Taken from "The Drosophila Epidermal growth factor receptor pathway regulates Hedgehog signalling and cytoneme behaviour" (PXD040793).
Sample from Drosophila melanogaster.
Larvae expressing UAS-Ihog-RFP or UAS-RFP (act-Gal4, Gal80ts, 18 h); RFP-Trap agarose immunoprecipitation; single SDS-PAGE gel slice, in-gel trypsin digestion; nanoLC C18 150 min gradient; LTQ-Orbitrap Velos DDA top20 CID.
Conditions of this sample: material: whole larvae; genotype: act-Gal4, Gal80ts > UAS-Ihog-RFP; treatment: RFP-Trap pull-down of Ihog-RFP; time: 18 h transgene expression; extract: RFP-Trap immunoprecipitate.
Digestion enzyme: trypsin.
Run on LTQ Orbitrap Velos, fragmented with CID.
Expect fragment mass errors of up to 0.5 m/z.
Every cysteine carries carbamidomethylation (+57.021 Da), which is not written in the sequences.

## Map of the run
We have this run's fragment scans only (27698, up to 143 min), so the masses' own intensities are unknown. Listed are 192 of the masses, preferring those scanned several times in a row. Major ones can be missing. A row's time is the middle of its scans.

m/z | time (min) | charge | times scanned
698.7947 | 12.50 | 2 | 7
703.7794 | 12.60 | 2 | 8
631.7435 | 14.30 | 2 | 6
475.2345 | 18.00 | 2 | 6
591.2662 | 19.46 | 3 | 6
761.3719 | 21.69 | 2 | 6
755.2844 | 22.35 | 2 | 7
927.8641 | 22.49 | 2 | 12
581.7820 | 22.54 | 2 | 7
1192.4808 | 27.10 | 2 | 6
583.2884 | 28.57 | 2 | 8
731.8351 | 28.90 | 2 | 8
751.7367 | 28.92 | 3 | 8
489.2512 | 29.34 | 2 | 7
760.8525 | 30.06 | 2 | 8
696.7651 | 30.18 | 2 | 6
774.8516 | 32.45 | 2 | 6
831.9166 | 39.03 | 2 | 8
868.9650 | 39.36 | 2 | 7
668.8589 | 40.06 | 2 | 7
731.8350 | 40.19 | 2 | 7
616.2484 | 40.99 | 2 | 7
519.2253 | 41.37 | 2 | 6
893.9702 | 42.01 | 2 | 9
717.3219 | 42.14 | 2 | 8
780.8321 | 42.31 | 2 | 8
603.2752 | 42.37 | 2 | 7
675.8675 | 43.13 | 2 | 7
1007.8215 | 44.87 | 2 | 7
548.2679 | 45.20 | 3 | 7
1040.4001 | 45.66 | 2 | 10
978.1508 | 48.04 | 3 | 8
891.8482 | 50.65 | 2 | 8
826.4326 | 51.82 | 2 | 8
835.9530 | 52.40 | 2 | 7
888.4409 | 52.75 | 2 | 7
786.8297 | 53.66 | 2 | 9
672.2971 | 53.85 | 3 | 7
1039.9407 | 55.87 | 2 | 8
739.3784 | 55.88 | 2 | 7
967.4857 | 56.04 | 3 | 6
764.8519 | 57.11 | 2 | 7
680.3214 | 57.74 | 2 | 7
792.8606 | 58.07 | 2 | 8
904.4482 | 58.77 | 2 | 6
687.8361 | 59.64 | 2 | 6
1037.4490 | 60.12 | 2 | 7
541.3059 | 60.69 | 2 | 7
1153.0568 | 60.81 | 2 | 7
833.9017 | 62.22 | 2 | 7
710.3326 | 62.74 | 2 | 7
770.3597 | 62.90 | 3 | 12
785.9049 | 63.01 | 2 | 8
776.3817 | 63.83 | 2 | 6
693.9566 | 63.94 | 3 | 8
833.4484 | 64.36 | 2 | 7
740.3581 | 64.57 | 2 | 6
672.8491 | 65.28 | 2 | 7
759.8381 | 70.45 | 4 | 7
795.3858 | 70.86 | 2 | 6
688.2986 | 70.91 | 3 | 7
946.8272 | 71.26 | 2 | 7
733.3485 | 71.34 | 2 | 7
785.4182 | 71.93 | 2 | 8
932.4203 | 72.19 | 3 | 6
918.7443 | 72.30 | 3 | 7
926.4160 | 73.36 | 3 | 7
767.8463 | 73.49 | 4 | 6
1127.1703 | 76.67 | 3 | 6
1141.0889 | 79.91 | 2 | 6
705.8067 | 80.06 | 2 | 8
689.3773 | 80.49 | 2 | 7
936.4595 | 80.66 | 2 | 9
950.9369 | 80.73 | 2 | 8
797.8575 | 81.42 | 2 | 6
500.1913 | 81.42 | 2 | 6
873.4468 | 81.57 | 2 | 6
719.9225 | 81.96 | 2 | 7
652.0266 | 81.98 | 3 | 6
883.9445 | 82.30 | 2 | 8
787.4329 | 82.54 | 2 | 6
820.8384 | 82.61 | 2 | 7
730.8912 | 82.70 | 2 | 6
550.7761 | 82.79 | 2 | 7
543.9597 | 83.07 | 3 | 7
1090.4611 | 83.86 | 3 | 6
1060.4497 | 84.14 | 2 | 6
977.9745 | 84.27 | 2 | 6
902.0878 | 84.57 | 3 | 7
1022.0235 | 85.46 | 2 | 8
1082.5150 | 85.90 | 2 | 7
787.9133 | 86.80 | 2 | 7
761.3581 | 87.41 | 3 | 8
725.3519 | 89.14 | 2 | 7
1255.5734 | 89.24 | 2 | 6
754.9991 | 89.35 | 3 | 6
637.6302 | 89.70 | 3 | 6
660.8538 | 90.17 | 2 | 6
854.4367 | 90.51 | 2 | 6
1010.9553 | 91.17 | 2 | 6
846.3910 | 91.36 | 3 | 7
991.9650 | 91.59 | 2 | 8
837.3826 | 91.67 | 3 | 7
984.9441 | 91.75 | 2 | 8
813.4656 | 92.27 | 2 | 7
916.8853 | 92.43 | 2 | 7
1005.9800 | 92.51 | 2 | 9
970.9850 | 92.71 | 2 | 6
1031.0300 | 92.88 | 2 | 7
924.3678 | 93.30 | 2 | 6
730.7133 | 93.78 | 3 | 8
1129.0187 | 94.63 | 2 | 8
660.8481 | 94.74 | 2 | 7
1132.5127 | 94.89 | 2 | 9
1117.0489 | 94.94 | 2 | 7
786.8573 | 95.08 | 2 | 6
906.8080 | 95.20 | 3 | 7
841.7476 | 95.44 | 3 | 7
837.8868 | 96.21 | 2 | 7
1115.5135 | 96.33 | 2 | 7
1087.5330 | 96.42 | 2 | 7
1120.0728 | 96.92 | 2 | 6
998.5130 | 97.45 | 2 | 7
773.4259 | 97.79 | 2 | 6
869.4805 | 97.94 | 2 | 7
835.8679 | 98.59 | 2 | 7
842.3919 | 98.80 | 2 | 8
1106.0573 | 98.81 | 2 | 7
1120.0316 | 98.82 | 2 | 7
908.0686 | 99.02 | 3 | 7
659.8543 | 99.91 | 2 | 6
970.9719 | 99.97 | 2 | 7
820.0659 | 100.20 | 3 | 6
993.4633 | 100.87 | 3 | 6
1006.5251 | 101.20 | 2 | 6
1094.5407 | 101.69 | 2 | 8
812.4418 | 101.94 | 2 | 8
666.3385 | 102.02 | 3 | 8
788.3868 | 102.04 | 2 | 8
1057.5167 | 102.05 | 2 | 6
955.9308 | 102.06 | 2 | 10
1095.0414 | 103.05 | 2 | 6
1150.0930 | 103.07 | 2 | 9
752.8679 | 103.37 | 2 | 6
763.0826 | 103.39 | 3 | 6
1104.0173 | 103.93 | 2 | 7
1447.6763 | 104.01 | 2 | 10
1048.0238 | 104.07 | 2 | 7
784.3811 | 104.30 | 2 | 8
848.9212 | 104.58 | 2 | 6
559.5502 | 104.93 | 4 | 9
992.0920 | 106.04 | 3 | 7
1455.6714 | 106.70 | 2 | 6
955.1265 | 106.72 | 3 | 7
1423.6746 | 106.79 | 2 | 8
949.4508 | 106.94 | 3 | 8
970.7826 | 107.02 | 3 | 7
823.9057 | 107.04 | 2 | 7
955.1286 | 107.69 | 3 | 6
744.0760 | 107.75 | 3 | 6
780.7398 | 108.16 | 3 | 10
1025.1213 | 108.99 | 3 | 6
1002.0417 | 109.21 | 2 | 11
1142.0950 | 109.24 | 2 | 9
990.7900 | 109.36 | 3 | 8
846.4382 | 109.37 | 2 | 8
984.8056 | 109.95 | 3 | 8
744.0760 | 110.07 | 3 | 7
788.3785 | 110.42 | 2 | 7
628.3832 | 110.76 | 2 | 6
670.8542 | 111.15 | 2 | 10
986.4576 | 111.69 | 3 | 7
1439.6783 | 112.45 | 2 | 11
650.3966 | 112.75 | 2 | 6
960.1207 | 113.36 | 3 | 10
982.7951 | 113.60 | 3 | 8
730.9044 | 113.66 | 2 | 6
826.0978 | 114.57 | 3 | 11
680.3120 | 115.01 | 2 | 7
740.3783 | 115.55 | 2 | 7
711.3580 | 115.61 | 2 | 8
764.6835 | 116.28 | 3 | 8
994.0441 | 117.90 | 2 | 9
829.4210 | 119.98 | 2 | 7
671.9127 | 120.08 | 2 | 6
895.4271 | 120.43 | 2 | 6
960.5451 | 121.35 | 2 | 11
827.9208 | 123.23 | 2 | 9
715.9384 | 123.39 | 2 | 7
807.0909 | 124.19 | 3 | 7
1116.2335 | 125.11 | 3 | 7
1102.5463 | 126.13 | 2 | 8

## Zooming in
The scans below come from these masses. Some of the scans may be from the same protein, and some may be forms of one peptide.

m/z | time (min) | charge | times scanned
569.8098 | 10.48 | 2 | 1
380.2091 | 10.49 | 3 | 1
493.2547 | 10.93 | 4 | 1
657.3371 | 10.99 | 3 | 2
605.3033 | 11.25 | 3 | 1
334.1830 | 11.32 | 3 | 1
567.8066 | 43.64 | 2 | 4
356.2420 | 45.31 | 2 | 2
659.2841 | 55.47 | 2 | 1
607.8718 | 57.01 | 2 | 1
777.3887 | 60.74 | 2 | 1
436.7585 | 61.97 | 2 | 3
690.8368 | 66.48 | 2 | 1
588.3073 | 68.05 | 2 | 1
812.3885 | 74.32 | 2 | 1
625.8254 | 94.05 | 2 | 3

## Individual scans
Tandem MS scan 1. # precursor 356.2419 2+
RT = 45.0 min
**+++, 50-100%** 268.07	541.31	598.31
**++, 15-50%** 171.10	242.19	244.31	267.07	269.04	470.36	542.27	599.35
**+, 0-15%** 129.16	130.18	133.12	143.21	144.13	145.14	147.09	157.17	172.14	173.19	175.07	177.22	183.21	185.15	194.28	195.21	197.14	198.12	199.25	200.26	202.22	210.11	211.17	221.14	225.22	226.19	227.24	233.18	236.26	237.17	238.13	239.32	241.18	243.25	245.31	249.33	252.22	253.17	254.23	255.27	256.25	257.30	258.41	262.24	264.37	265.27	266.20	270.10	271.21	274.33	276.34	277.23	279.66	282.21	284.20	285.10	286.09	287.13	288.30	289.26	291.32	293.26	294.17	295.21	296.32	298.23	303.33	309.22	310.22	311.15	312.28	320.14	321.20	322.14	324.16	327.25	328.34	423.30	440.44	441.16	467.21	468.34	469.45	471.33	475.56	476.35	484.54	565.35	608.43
What each peak is:
598.31 → y6+
541.31 → y5+
171.10 → b2+
244.31 → y2+
470.36 → y4+
599.35 → y6+ iso1
242.19 → b3+
542.27 → y5+ iso1
327.25 → a4+
468.34 → b5+
226.19 → y2-H2O+
471.33 → y4+ iso1
147.09 → y1+
129.16 → y1-H2O+
143.21 → a2+
469.45 → b5+ iso1
First choice: LGALLPK
Estimated probability: 95%
Runners-up: nothing close
From: Larval serum protein 1 gamma chain (Lsp1gamma, P11997)

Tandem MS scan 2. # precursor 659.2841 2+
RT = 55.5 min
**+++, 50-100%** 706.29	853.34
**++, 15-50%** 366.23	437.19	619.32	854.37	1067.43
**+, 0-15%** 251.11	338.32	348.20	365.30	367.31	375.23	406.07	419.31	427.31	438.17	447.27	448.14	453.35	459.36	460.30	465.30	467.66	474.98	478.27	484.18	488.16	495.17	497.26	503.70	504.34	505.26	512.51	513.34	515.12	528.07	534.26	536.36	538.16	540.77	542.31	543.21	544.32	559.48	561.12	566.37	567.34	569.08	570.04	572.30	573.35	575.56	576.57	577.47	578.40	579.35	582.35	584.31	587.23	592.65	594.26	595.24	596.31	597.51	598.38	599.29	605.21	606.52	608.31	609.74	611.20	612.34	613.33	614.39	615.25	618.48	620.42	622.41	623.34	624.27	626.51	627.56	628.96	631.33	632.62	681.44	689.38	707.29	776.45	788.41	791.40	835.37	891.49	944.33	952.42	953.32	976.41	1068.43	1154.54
What each peak is:
853.34 → y7+
706.29 → y6+
854.37 → y7+ iso1
366.23 → b3+
437.19 → a4+
1067.43 → y9+
619.32 → y5+
465.30 → b4+
707.29 → y6+ iso1
612.34 → b5+
952.42 → y8+
348.20 → b3-H2O+
594.26 → b5-H2O+
251.11 → b2+
1068.43 → y9+ iso1
835.37 → y7-H2O+
620.42 → y5+ iso1
504.34 → y4+
447.27 → b4-H2O+
367.31 → b3+ iso1
1154.54 → y10+
953.32 → y8+ iso1
375.23 → y3+
First choice: YSDVFSDEEAR
Estimated probability: 99%
Runners-up: nothing close
From: Tryptophan 2,3-dioxygenase (v, P20351)

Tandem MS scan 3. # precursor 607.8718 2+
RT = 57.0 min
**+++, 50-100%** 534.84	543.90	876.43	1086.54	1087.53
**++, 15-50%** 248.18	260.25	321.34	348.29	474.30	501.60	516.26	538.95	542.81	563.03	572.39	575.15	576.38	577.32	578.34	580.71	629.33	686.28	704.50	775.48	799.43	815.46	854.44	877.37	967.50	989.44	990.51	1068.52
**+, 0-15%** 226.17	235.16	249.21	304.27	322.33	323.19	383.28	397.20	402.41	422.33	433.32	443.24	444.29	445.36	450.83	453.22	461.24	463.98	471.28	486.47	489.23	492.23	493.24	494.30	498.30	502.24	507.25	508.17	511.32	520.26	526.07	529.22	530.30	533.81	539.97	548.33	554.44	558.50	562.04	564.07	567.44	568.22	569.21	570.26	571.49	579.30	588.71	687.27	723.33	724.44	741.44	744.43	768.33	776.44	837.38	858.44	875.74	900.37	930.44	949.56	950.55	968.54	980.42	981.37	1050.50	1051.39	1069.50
What each peak is:
876.43 → y8+
1086.54 → y10+
543.90 → y10++
534.84 → b10++ or y10-H2O++
1087.53 → y10+ iso1
877.37 → y8+ iso1
989.44 → y9+
775.48 → y7+
967.50 → b9+
1068.52 → b10+
474.30 → y4+
704.50 → y6+
990.51 → y9+ iso1
248.18 → y2+
854.44 → b8+
776.44 → y7+ iso1
1050.50 → b10-H2O+
511.32 → b5+
741.44 → b7+
858.44 → y8-H2O+
1051.39 → b10-H2O+ iso1
968.54 → b9+ iso1
837.38 → b8-NH3+
949.56 → b9-H2O+
723.33 → b7-H2O+
226.17 → b2+
First choice: KPLTATELLTK
Estimated probability: 99%
Runners-up: nothing close
From: General transcription factor IIF subunit 1 (TfIIFalpha, Q05913)

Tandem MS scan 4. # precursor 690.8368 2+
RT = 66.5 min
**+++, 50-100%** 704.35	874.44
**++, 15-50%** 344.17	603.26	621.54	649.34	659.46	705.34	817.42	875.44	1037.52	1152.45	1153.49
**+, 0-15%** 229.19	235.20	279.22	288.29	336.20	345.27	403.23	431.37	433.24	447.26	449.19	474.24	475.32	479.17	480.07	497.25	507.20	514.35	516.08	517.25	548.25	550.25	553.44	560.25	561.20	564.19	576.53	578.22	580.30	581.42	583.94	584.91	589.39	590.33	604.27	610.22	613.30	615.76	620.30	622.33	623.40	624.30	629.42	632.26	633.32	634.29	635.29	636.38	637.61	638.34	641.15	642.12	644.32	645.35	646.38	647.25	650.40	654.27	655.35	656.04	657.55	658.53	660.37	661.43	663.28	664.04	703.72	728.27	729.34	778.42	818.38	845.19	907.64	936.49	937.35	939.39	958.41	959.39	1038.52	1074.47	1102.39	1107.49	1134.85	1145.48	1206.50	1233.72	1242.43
What each peak is:
704.35 → y6+
874.44 → y8+
1152.45 → y10+
705.34 → y6+ iso1
875.44 → y8+ iso1
603.26 → y5+
1153.49 → y10+ iso1
817.42 → y7+
344.17 → b3+
1037.52 → y9+
649.34 → a6+
474.24 → y4+
479.17 → a4+
1038.52 → y9+ iso1
604.27 → y5+ iso1
564.19 → b5+
818.38 → y7+ iso1
229.19 → b2+
778.42 → b7+
507.20 → b4+
475.32 → y4+ iso1
1206.50 → b11+
1107.49 → b10+
First choice: VEDYGITEEAVR
Estimated probability: 99%
Runners-up: nothing close
From: General transcription factor IIF subunit 1 (TfIIFalpha, Q05913)

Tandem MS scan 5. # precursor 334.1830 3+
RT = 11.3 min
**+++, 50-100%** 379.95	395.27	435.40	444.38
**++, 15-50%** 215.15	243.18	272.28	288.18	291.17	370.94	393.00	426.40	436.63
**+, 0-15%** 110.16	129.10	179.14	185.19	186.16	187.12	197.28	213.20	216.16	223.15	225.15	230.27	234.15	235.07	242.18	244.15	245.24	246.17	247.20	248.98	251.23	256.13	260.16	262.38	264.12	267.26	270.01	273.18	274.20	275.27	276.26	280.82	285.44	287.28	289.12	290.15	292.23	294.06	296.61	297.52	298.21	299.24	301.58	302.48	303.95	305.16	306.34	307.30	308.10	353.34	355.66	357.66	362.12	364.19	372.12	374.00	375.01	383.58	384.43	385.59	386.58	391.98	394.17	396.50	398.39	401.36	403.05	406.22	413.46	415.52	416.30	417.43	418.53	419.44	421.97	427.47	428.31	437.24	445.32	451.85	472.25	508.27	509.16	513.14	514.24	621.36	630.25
What each peak is:
379.95 → y6++ or b3+
444.38 → y7++
370.94 → y3+
215.15 → a2+
243.18 → b2+
362.12 → b3-H2O+
508.27 → y4+
234.15 → y2+
372.12 → y3+ iso1
630.25 → b5+
509.16 → y4+ iso1
First choice: IEHIHHSK
Estimated probability: 99%
Runners-up: nothing close
From: Large ribosomal subunit protein eL21 (RpL21, Q9V9M7)

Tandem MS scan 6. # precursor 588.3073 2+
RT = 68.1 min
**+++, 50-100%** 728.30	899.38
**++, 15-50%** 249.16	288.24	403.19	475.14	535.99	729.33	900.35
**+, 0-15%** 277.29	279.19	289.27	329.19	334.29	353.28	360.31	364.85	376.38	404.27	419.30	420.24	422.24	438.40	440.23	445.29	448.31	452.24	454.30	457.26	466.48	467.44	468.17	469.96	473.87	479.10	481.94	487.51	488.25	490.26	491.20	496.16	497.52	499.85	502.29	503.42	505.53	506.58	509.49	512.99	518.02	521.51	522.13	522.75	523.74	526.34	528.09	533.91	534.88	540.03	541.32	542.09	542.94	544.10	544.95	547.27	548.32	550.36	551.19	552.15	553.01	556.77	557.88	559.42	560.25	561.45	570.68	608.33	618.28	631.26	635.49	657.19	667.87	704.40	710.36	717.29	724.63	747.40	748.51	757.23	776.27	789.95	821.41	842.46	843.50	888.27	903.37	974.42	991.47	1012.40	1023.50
What each peak is:
728.30 → y6+
899.38 → y8+
729.33 → y6+ iso1
288.24 → y2+
900.35 → y8+ iso1
403.19 → y3+
249.16 → a2+
277.29 → b2+
448.31 → b4+
888.27 → b8+
364.85 → y6++
420.24 → a4+
502.29 → y4+
404.27 → y3+ iso1
842.46 → y7+
631.26 → y5+
710.36 → y6-H2O+
334.29 → b3+
First choice: YLGNPEVDLR
Estimated probability: 99%
Runners-up: nothing close
From: Mediator of RNA polymerase II transcription subunit 18 (MED18, Q9XZT1)

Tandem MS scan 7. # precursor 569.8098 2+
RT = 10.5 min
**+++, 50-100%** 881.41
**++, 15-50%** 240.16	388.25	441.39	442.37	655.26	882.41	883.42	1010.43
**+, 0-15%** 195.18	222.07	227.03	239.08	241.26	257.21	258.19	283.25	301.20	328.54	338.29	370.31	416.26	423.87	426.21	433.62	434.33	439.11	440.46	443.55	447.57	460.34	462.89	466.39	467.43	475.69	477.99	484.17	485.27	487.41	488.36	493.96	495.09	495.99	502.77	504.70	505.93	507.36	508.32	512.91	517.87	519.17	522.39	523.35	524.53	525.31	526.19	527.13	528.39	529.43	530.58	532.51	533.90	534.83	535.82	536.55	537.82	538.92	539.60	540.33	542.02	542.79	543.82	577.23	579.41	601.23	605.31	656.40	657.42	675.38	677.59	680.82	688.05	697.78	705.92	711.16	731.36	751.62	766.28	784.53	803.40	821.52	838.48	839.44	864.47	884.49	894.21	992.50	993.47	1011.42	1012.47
What each peak is:
881.41 → y9+
882.41 → y9+ iso1
655.26 → y7+
240.16 → b2-H2O+
441.39 → y9++
1010.43 → y10+
388.25 → y4+
484.17 → b4+
656.40 → y7+ iso1
992.50 → b10+
505.93 → y10++
258.19 → b2+
1011.42 → y10+ iso1
301.20 → y3+
838.48 → b8+
540.33 → y6-H2O+
839.44 → b8+ iso1
First choice: KEPEPAVSPGK
Estimated probability: 99%
Runners-up: nothing close
From: DNA topoisomerase 1 (Top1, P30189)

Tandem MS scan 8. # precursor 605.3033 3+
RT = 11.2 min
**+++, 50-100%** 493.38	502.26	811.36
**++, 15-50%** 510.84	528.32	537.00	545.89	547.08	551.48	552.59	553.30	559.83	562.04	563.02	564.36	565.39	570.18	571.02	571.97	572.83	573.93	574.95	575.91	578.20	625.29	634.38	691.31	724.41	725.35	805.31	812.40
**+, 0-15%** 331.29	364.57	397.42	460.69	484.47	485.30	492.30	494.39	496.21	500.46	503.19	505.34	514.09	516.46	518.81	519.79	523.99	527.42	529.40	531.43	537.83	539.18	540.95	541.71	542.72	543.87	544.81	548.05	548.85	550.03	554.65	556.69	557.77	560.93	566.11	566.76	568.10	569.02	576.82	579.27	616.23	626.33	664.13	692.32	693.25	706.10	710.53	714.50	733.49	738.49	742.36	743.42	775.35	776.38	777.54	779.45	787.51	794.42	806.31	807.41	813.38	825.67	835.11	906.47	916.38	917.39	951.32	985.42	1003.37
What each peak is:
502.26 → y10++
811.36 → b8+
493.38 → y10-H2O++
553.30 → b11-H2O++
545.89 → y11++
724.41 → b7+
691.31 → y7+
812.40 → b8+ iso1
625.29 → b6+
805.31 → y8+
634.38 → y6+ or b13++
742.36 → b15++
692.32 → y7+ iso1
331.29 → y3+
1003.37 → y10+
626.33 → b6+ iso1
505.34 → b10++
616.23 → y6-H2O+
906.47 → y9+
794.42 → b8-NH3+
806.31 → y8+ iso1
First choice: KPAAQEVSPTNGSSEPSK
Estimated probability: 99%
Runners-up: nothing close
From: H/ACA ribonucleoprotein complex subunit 4 (Nop60B, O44081)

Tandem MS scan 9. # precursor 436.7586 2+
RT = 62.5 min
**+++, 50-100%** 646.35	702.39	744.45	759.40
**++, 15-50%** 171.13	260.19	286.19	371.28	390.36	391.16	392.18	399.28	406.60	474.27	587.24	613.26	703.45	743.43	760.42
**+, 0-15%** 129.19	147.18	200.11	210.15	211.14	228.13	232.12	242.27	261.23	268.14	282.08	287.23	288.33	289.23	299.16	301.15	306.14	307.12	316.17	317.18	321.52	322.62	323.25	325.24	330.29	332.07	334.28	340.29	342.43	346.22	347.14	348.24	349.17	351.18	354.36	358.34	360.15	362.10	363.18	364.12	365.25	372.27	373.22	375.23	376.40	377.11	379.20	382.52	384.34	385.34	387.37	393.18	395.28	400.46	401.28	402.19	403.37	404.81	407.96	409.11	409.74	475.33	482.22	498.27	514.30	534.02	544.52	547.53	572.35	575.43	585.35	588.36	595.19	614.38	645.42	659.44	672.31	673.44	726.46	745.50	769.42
What each peak is:
759.40 → y7+
702.39 → y6+
474.27 → y4+
260.19 → y2+
613.26 → b6+
703.45 → y6+ iso1
587.24 → y5+
760.42 → y7+ iso1
286.19 → b3+
171.13 → b2+
399.28 → b4+
375.23 → y3+
588.36 → y5+ iso1
726.46 → b7+
614.38 → b6+ iso1
498.27 → b5+
475.33 → y4+ iso1
147.18 → y1+
268.14 → b3-H2O+
First choice: IGDIVDIK
Estimated probability: 98%
Runners-up: nothing close
From: Large ribosomal subunit protein eL21 (RpL21, Q9V9M7)

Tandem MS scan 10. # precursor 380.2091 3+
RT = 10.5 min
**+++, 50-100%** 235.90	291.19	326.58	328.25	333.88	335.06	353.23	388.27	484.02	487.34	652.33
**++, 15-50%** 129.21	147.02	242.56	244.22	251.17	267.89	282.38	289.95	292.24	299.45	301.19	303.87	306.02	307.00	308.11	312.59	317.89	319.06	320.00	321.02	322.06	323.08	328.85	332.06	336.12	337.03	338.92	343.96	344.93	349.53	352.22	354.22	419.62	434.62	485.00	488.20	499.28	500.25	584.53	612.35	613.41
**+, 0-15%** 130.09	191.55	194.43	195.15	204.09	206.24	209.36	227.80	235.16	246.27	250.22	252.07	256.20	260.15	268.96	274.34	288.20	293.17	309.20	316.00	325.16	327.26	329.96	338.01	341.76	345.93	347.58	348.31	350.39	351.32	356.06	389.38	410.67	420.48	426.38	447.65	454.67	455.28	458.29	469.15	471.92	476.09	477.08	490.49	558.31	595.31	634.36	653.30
What each peak is:
487.34 → y5+
291.19 → b5++
328.25 → y7++
388.27 → y4+
326.58 → b6++
652.33 → b6+
301.19 → y3+
488.20 → y5+ iso1
419.62 → b8++
244.22 → y5++
147.02 → y1+
653.30 → b6+ iso1
389.38 → y4+ iso1
558.31 → y6+
204.09 → y2+
First choice: KEPEPAVSPGK
Estimated probability: 99%
Runners-up: nothing close
From: DNA topoisomerase 1 (Top1, P30189)

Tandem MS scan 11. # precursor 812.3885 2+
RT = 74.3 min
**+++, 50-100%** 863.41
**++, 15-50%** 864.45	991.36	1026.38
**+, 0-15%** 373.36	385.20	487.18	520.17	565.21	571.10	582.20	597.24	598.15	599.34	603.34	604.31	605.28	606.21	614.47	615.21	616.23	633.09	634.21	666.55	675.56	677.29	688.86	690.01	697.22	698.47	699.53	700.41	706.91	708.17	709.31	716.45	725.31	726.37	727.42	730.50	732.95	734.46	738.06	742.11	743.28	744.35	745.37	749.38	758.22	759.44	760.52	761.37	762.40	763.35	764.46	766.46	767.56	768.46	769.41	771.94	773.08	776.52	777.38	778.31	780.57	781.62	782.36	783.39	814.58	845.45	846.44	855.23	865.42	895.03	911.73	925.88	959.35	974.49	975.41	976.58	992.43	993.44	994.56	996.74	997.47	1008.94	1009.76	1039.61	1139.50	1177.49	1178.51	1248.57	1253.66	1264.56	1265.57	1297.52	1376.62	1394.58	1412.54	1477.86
What each peak is:
863.41 → y7+
864.45 → y7+ iso1
991.36 → y8+
743.28 → b6-H2O+
761.37 → b6+
974.49 → y8-NH3+
992.43 → y8+ iso1
615.21 → b5-H2O+
744.35 → b6-H2O+ iso1
633.09 → b5+
975.41 → y8-NH3+ iso1
1177.49 → y9+
766.46 → y6+
1248.57 → b10+
1264.56 → y10+
1265.57 → y10+ iso1
845.45 → y7-H2O+
762.40 → b6+ iso1
603.34 → y5+
616.23 → b5-H2O+ iso1
634.21 → b5+ iso1
First choice: TEESWQPYNLQTK
Estimated probability: 99%
Runners-up: nothing close
From: Exocyst complex component 8 (exo84-RA, H1UUJ5)

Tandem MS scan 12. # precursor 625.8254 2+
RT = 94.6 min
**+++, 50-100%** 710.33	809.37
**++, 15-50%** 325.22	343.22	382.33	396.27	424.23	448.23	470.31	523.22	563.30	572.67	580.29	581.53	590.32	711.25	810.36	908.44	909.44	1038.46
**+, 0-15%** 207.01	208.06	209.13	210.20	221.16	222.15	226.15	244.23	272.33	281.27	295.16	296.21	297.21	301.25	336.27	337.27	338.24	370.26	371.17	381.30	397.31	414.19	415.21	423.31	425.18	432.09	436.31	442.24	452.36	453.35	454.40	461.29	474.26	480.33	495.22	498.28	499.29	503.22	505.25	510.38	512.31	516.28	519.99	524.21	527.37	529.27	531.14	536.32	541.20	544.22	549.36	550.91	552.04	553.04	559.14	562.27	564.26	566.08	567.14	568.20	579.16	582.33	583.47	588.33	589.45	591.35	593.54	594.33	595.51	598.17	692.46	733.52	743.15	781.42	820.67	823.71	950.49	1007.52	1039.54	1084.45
What each peak is:
710.33 → y6+
809.37 → y7+
424.23 → b4-H2O+
563.30 → y5+
908.44 → y8+
711.25 → y6+ iso1
325.22 → b3-H2O+
810.36 → y7+ iso1
909.44 → y8+ iso1
523.22 → b5-H2O+
343.22 → b3+
448.23 → y4+
541.20 → b5+
301.25 → y3+
1007.52 → y9+
564.26 → y5+ iso1
442.24 → b4+
226.15 → b2-H2O+
950.49 → b8+
414.19 → a4+
First choice: ENVVVFDFPGK
Estimated probability: 99%
Runners-up: nothing close
From: DNA topoisomerase 1 (Top1, P30189)

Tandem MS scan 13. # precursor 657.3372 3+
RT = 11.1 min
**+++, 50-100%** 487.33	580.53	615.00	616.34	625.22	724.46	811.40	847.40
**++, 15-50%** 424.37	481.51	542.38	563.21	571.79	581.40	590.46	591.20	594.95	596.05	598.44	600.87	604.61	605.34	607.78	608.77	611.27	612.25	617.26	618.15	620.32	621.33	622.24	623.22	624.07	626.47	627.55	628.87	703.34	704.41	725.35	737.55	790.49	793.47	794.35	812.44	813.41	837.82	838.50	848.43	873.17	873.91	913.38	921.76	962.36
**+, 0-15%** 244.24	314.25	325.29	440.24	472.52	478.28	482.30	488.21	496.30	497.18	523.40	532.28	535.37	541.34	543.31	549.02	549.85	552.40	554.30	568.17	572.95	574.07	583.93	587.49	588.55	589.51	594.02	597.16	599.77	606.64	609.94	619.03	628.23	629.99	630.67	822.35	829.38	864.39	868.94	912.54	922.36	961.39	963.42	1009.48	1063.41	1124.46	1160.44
Against scan 8, this peptide measures about 156.10 Da heavier. Recurring here: that scan's b6+, b7+ and b8+. Moved by the same mass, divided by the ion's charge: that scan's y3+ to 487.33 (y4+ here), y7+ to 847.40 (y8+ here), y8+ to 961.39 (y9+ here), y10++ to 580.53 (y11++ here), y11++ to 624.07 (y12++ here).
What each peak is:
487.33 → y4+
811.40 → b8+
625.22 → b6+
615.00 → y18+++ or y12-H2O++
580.53 → y11++
847.40 → y8+
616.34 → y5+
724.46 → b7+
921.76 → y18++
624.07 → y12++
703.34 → y6+
812.44 → b8+ iso1
790.49 → y7+
481.51 → y9++
617.26 → y5+ iso1
725.35 → b7+ iso1
704.41 → y6+ iso1
848.43 → y8+ iso1
873.17 → y17++
1009.48 → b10+
961.39 → y9+
488.21 → y4+ iso1
478.28 → b5-H2O+
496.30 → b5+
829.38 → y8-H2O+
First choice: KPAAQEVSPTNGSSEPSKR
Estimated probability: 99%
Runners-up: nothing close
From: H/ACA ribonucleoprotein complex subunit 4 (Nop60B, O44081)

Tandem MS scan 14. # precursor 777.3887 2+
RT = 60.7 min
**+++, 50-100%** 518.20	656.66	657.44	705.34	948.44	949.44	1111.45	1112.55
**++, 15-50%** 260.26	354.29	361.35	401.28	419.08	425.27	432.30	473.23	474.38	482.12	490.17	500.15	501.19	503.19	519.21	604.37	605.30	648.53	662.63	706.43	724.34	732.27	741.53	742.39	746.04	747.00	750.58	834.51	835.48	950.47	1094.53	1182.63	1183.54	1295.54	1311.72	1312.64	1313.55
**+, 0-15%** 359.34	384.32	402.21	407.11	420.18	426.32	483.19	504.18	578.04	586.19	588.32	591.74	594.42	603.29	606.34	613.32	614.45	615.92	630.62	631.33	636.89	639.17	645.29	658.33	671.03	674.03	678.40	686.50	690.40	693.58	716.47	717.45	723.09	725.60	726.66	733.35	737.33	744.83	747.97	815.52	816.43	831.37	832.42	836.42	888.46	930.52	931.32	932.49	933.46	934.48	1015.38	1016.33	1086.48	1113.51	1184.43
What each peak is:
948.44 → y9+
656.66 → y12++
1111.45 → y10+
705.34 → y7+
834.51 → y8+
425.27 → b4-H2O+
1182.63 → y11+
604.37 → y6+
1311.72 → y12+
1312.64 → y12+ iso1
706.43 → y7+ iso1
835.48 → y8+ iso1
361.35 → y3+
1183.54 → y11+ iso1
354.29 → b3-H2O+
432.30 → y4+
1094.53 → y10-NH3+ or a10+
260.26 → y2+
606.34 → b5+
831.37 → b7-H2O+
930.52 → y9-H2O+
426.32 → b4-H2O+ iso1
832.42 → b7-H2O+ iso1
588.32 → b5-H2O+
First choice: EIEAYNETTAATLK
Estimated probability: 99%
Runners-up: nothing close
From: Exocyst complex component 8 (exo84-RA, H1UUJ5)

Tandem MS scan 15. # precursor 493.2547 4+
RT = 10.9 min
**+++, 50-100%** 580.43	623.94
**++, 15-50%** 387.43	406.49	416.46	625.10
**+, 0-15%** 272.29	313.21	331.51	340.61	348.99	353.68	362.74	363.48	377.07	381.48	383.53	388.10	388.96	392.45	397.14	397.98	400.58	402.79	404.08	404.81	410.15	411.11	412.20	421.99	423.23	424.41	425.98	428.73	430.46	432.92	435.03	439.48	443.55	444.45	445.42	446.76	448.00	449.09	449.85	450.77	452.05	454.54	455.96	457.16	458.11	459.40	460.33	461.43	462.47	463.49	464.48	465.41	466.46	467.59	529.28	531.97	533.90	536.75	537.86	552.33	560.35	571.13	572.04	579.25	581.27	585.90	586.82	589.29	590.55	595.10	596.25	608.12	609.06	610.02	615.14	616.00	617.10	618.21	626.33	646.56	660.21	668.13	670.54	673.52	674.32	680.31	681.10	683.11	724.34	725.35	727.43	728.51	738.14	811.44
The same neutral mass as scan 13, at another charge and at about the same time. Recurring here: scan 13's b7+, b8+, y11++ and y12++.
What each peak is:
623.94 → y12++
580.43 → y11++
387.43 → y11+++
416.46 → y12+++
406.49 → b8++
673.52 → y13++
724.34 → b7+
811.44 → b8+
725.35 → b7+ iso1
First choice: KPAAQEVSPTNGSSEPSKR
Estimated probability: 95%
Runners-up: nothing close
From: H/ACA ribonucleoprotein complex subunit 4 (Nop60B, O44081)

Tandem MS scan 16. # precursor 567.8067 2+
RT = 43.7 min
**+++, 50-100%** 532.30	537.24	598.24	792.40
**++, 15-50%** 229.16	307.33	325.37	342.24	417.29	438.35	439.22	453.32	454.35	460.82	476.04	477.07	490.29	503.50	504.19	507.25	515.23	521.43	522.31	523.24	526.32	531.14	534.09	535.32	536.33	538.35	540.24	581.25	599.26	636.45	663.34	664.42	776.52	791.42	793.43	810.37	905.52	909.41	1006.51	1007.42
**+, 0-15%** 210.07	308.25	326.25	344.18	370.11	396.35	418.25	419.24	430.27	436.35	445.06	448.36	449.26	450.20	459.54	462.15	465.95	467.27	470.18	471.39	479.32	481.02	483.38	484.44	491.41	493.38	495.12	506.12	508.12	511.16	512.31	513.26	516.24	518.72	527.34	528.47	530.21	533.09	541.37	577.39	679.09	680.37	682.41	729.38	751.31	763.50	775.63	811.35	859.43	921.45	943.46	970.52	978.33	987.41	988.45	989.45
What each peak is: none made
First choice: no confident match

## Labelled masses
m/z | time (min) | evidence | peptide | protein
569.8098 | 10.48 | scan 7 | KEPEPAVSPGK | Top1
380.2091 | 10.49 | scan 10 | KEPEPAVSPGK | Top1
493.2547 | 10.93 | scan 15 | KPAAQEVSPTNGSSEPSKR | Nop60B
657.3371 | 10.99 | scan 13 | KPAAQEVSPTNGSSEPSKR | Nop60B
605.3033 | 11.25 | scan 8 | KPAAQEVSPTNGSSEPSK | Nop60B
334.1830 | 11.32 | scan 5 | IEHIHHSK | RpL21
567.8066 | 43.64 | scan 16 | not assigned | -
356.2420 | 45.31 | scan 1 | LGALLPK | Lsp1gamma
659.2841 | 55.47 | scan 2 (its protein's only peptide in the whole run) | YSDVFSDEEAR | v (rests on one peptide)
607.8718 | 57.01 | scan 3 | KPLTATELLTK | TfIIFalpha
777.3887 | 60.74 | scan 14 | EIEAYNETTAATLK | exo84-RA
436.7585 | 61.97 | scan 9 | IGDIVDIK | RpL21
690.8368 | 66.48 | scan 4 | VEDYGITEEAVR | TfIIFalpha
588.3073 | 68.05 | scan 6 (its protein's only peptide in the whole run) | YLGNPEVDLR | MED18 (rests on one peptide)
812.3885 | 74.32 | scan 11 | TEESWQPYNLQTK | exo84-RA
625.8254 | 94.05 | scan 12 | ENVVVFDFPGK | Top1

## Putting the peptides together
- Scans 3 and 4: 2 peptides of General transcription factor IIF subunit 1 (TfIIFalpha, Q05913). These scans cover residues 510-521 and 527-537 of its 577 residues.
- Scans 5 and 9: 2 peptides of Large ribosomal subunit protein eL21 (RpL21, Q9V9M7). These scans cover residues 36-43 and 93-100 of its 159 residues.
- Scans 7, 10 and 12: 2 peptides of DNA topoisomerase 1 (Top1, P30189). These scans cover residues 402-412 and 744-754 of its 972 residues.
- Scans 8, 13 and 15: 2 peptides of H/ACA ribonucleoprotein complex subunit 4 (Nop60B, O44081). These scans cover residues 421-439 of its 508 residues.
- Scans 11 and 14: 2 peptides of Exocyst complex component 8 (exo84-RA, H1UUJ5). These scans cover residues 36-49 and 517-529 of its 673 residues.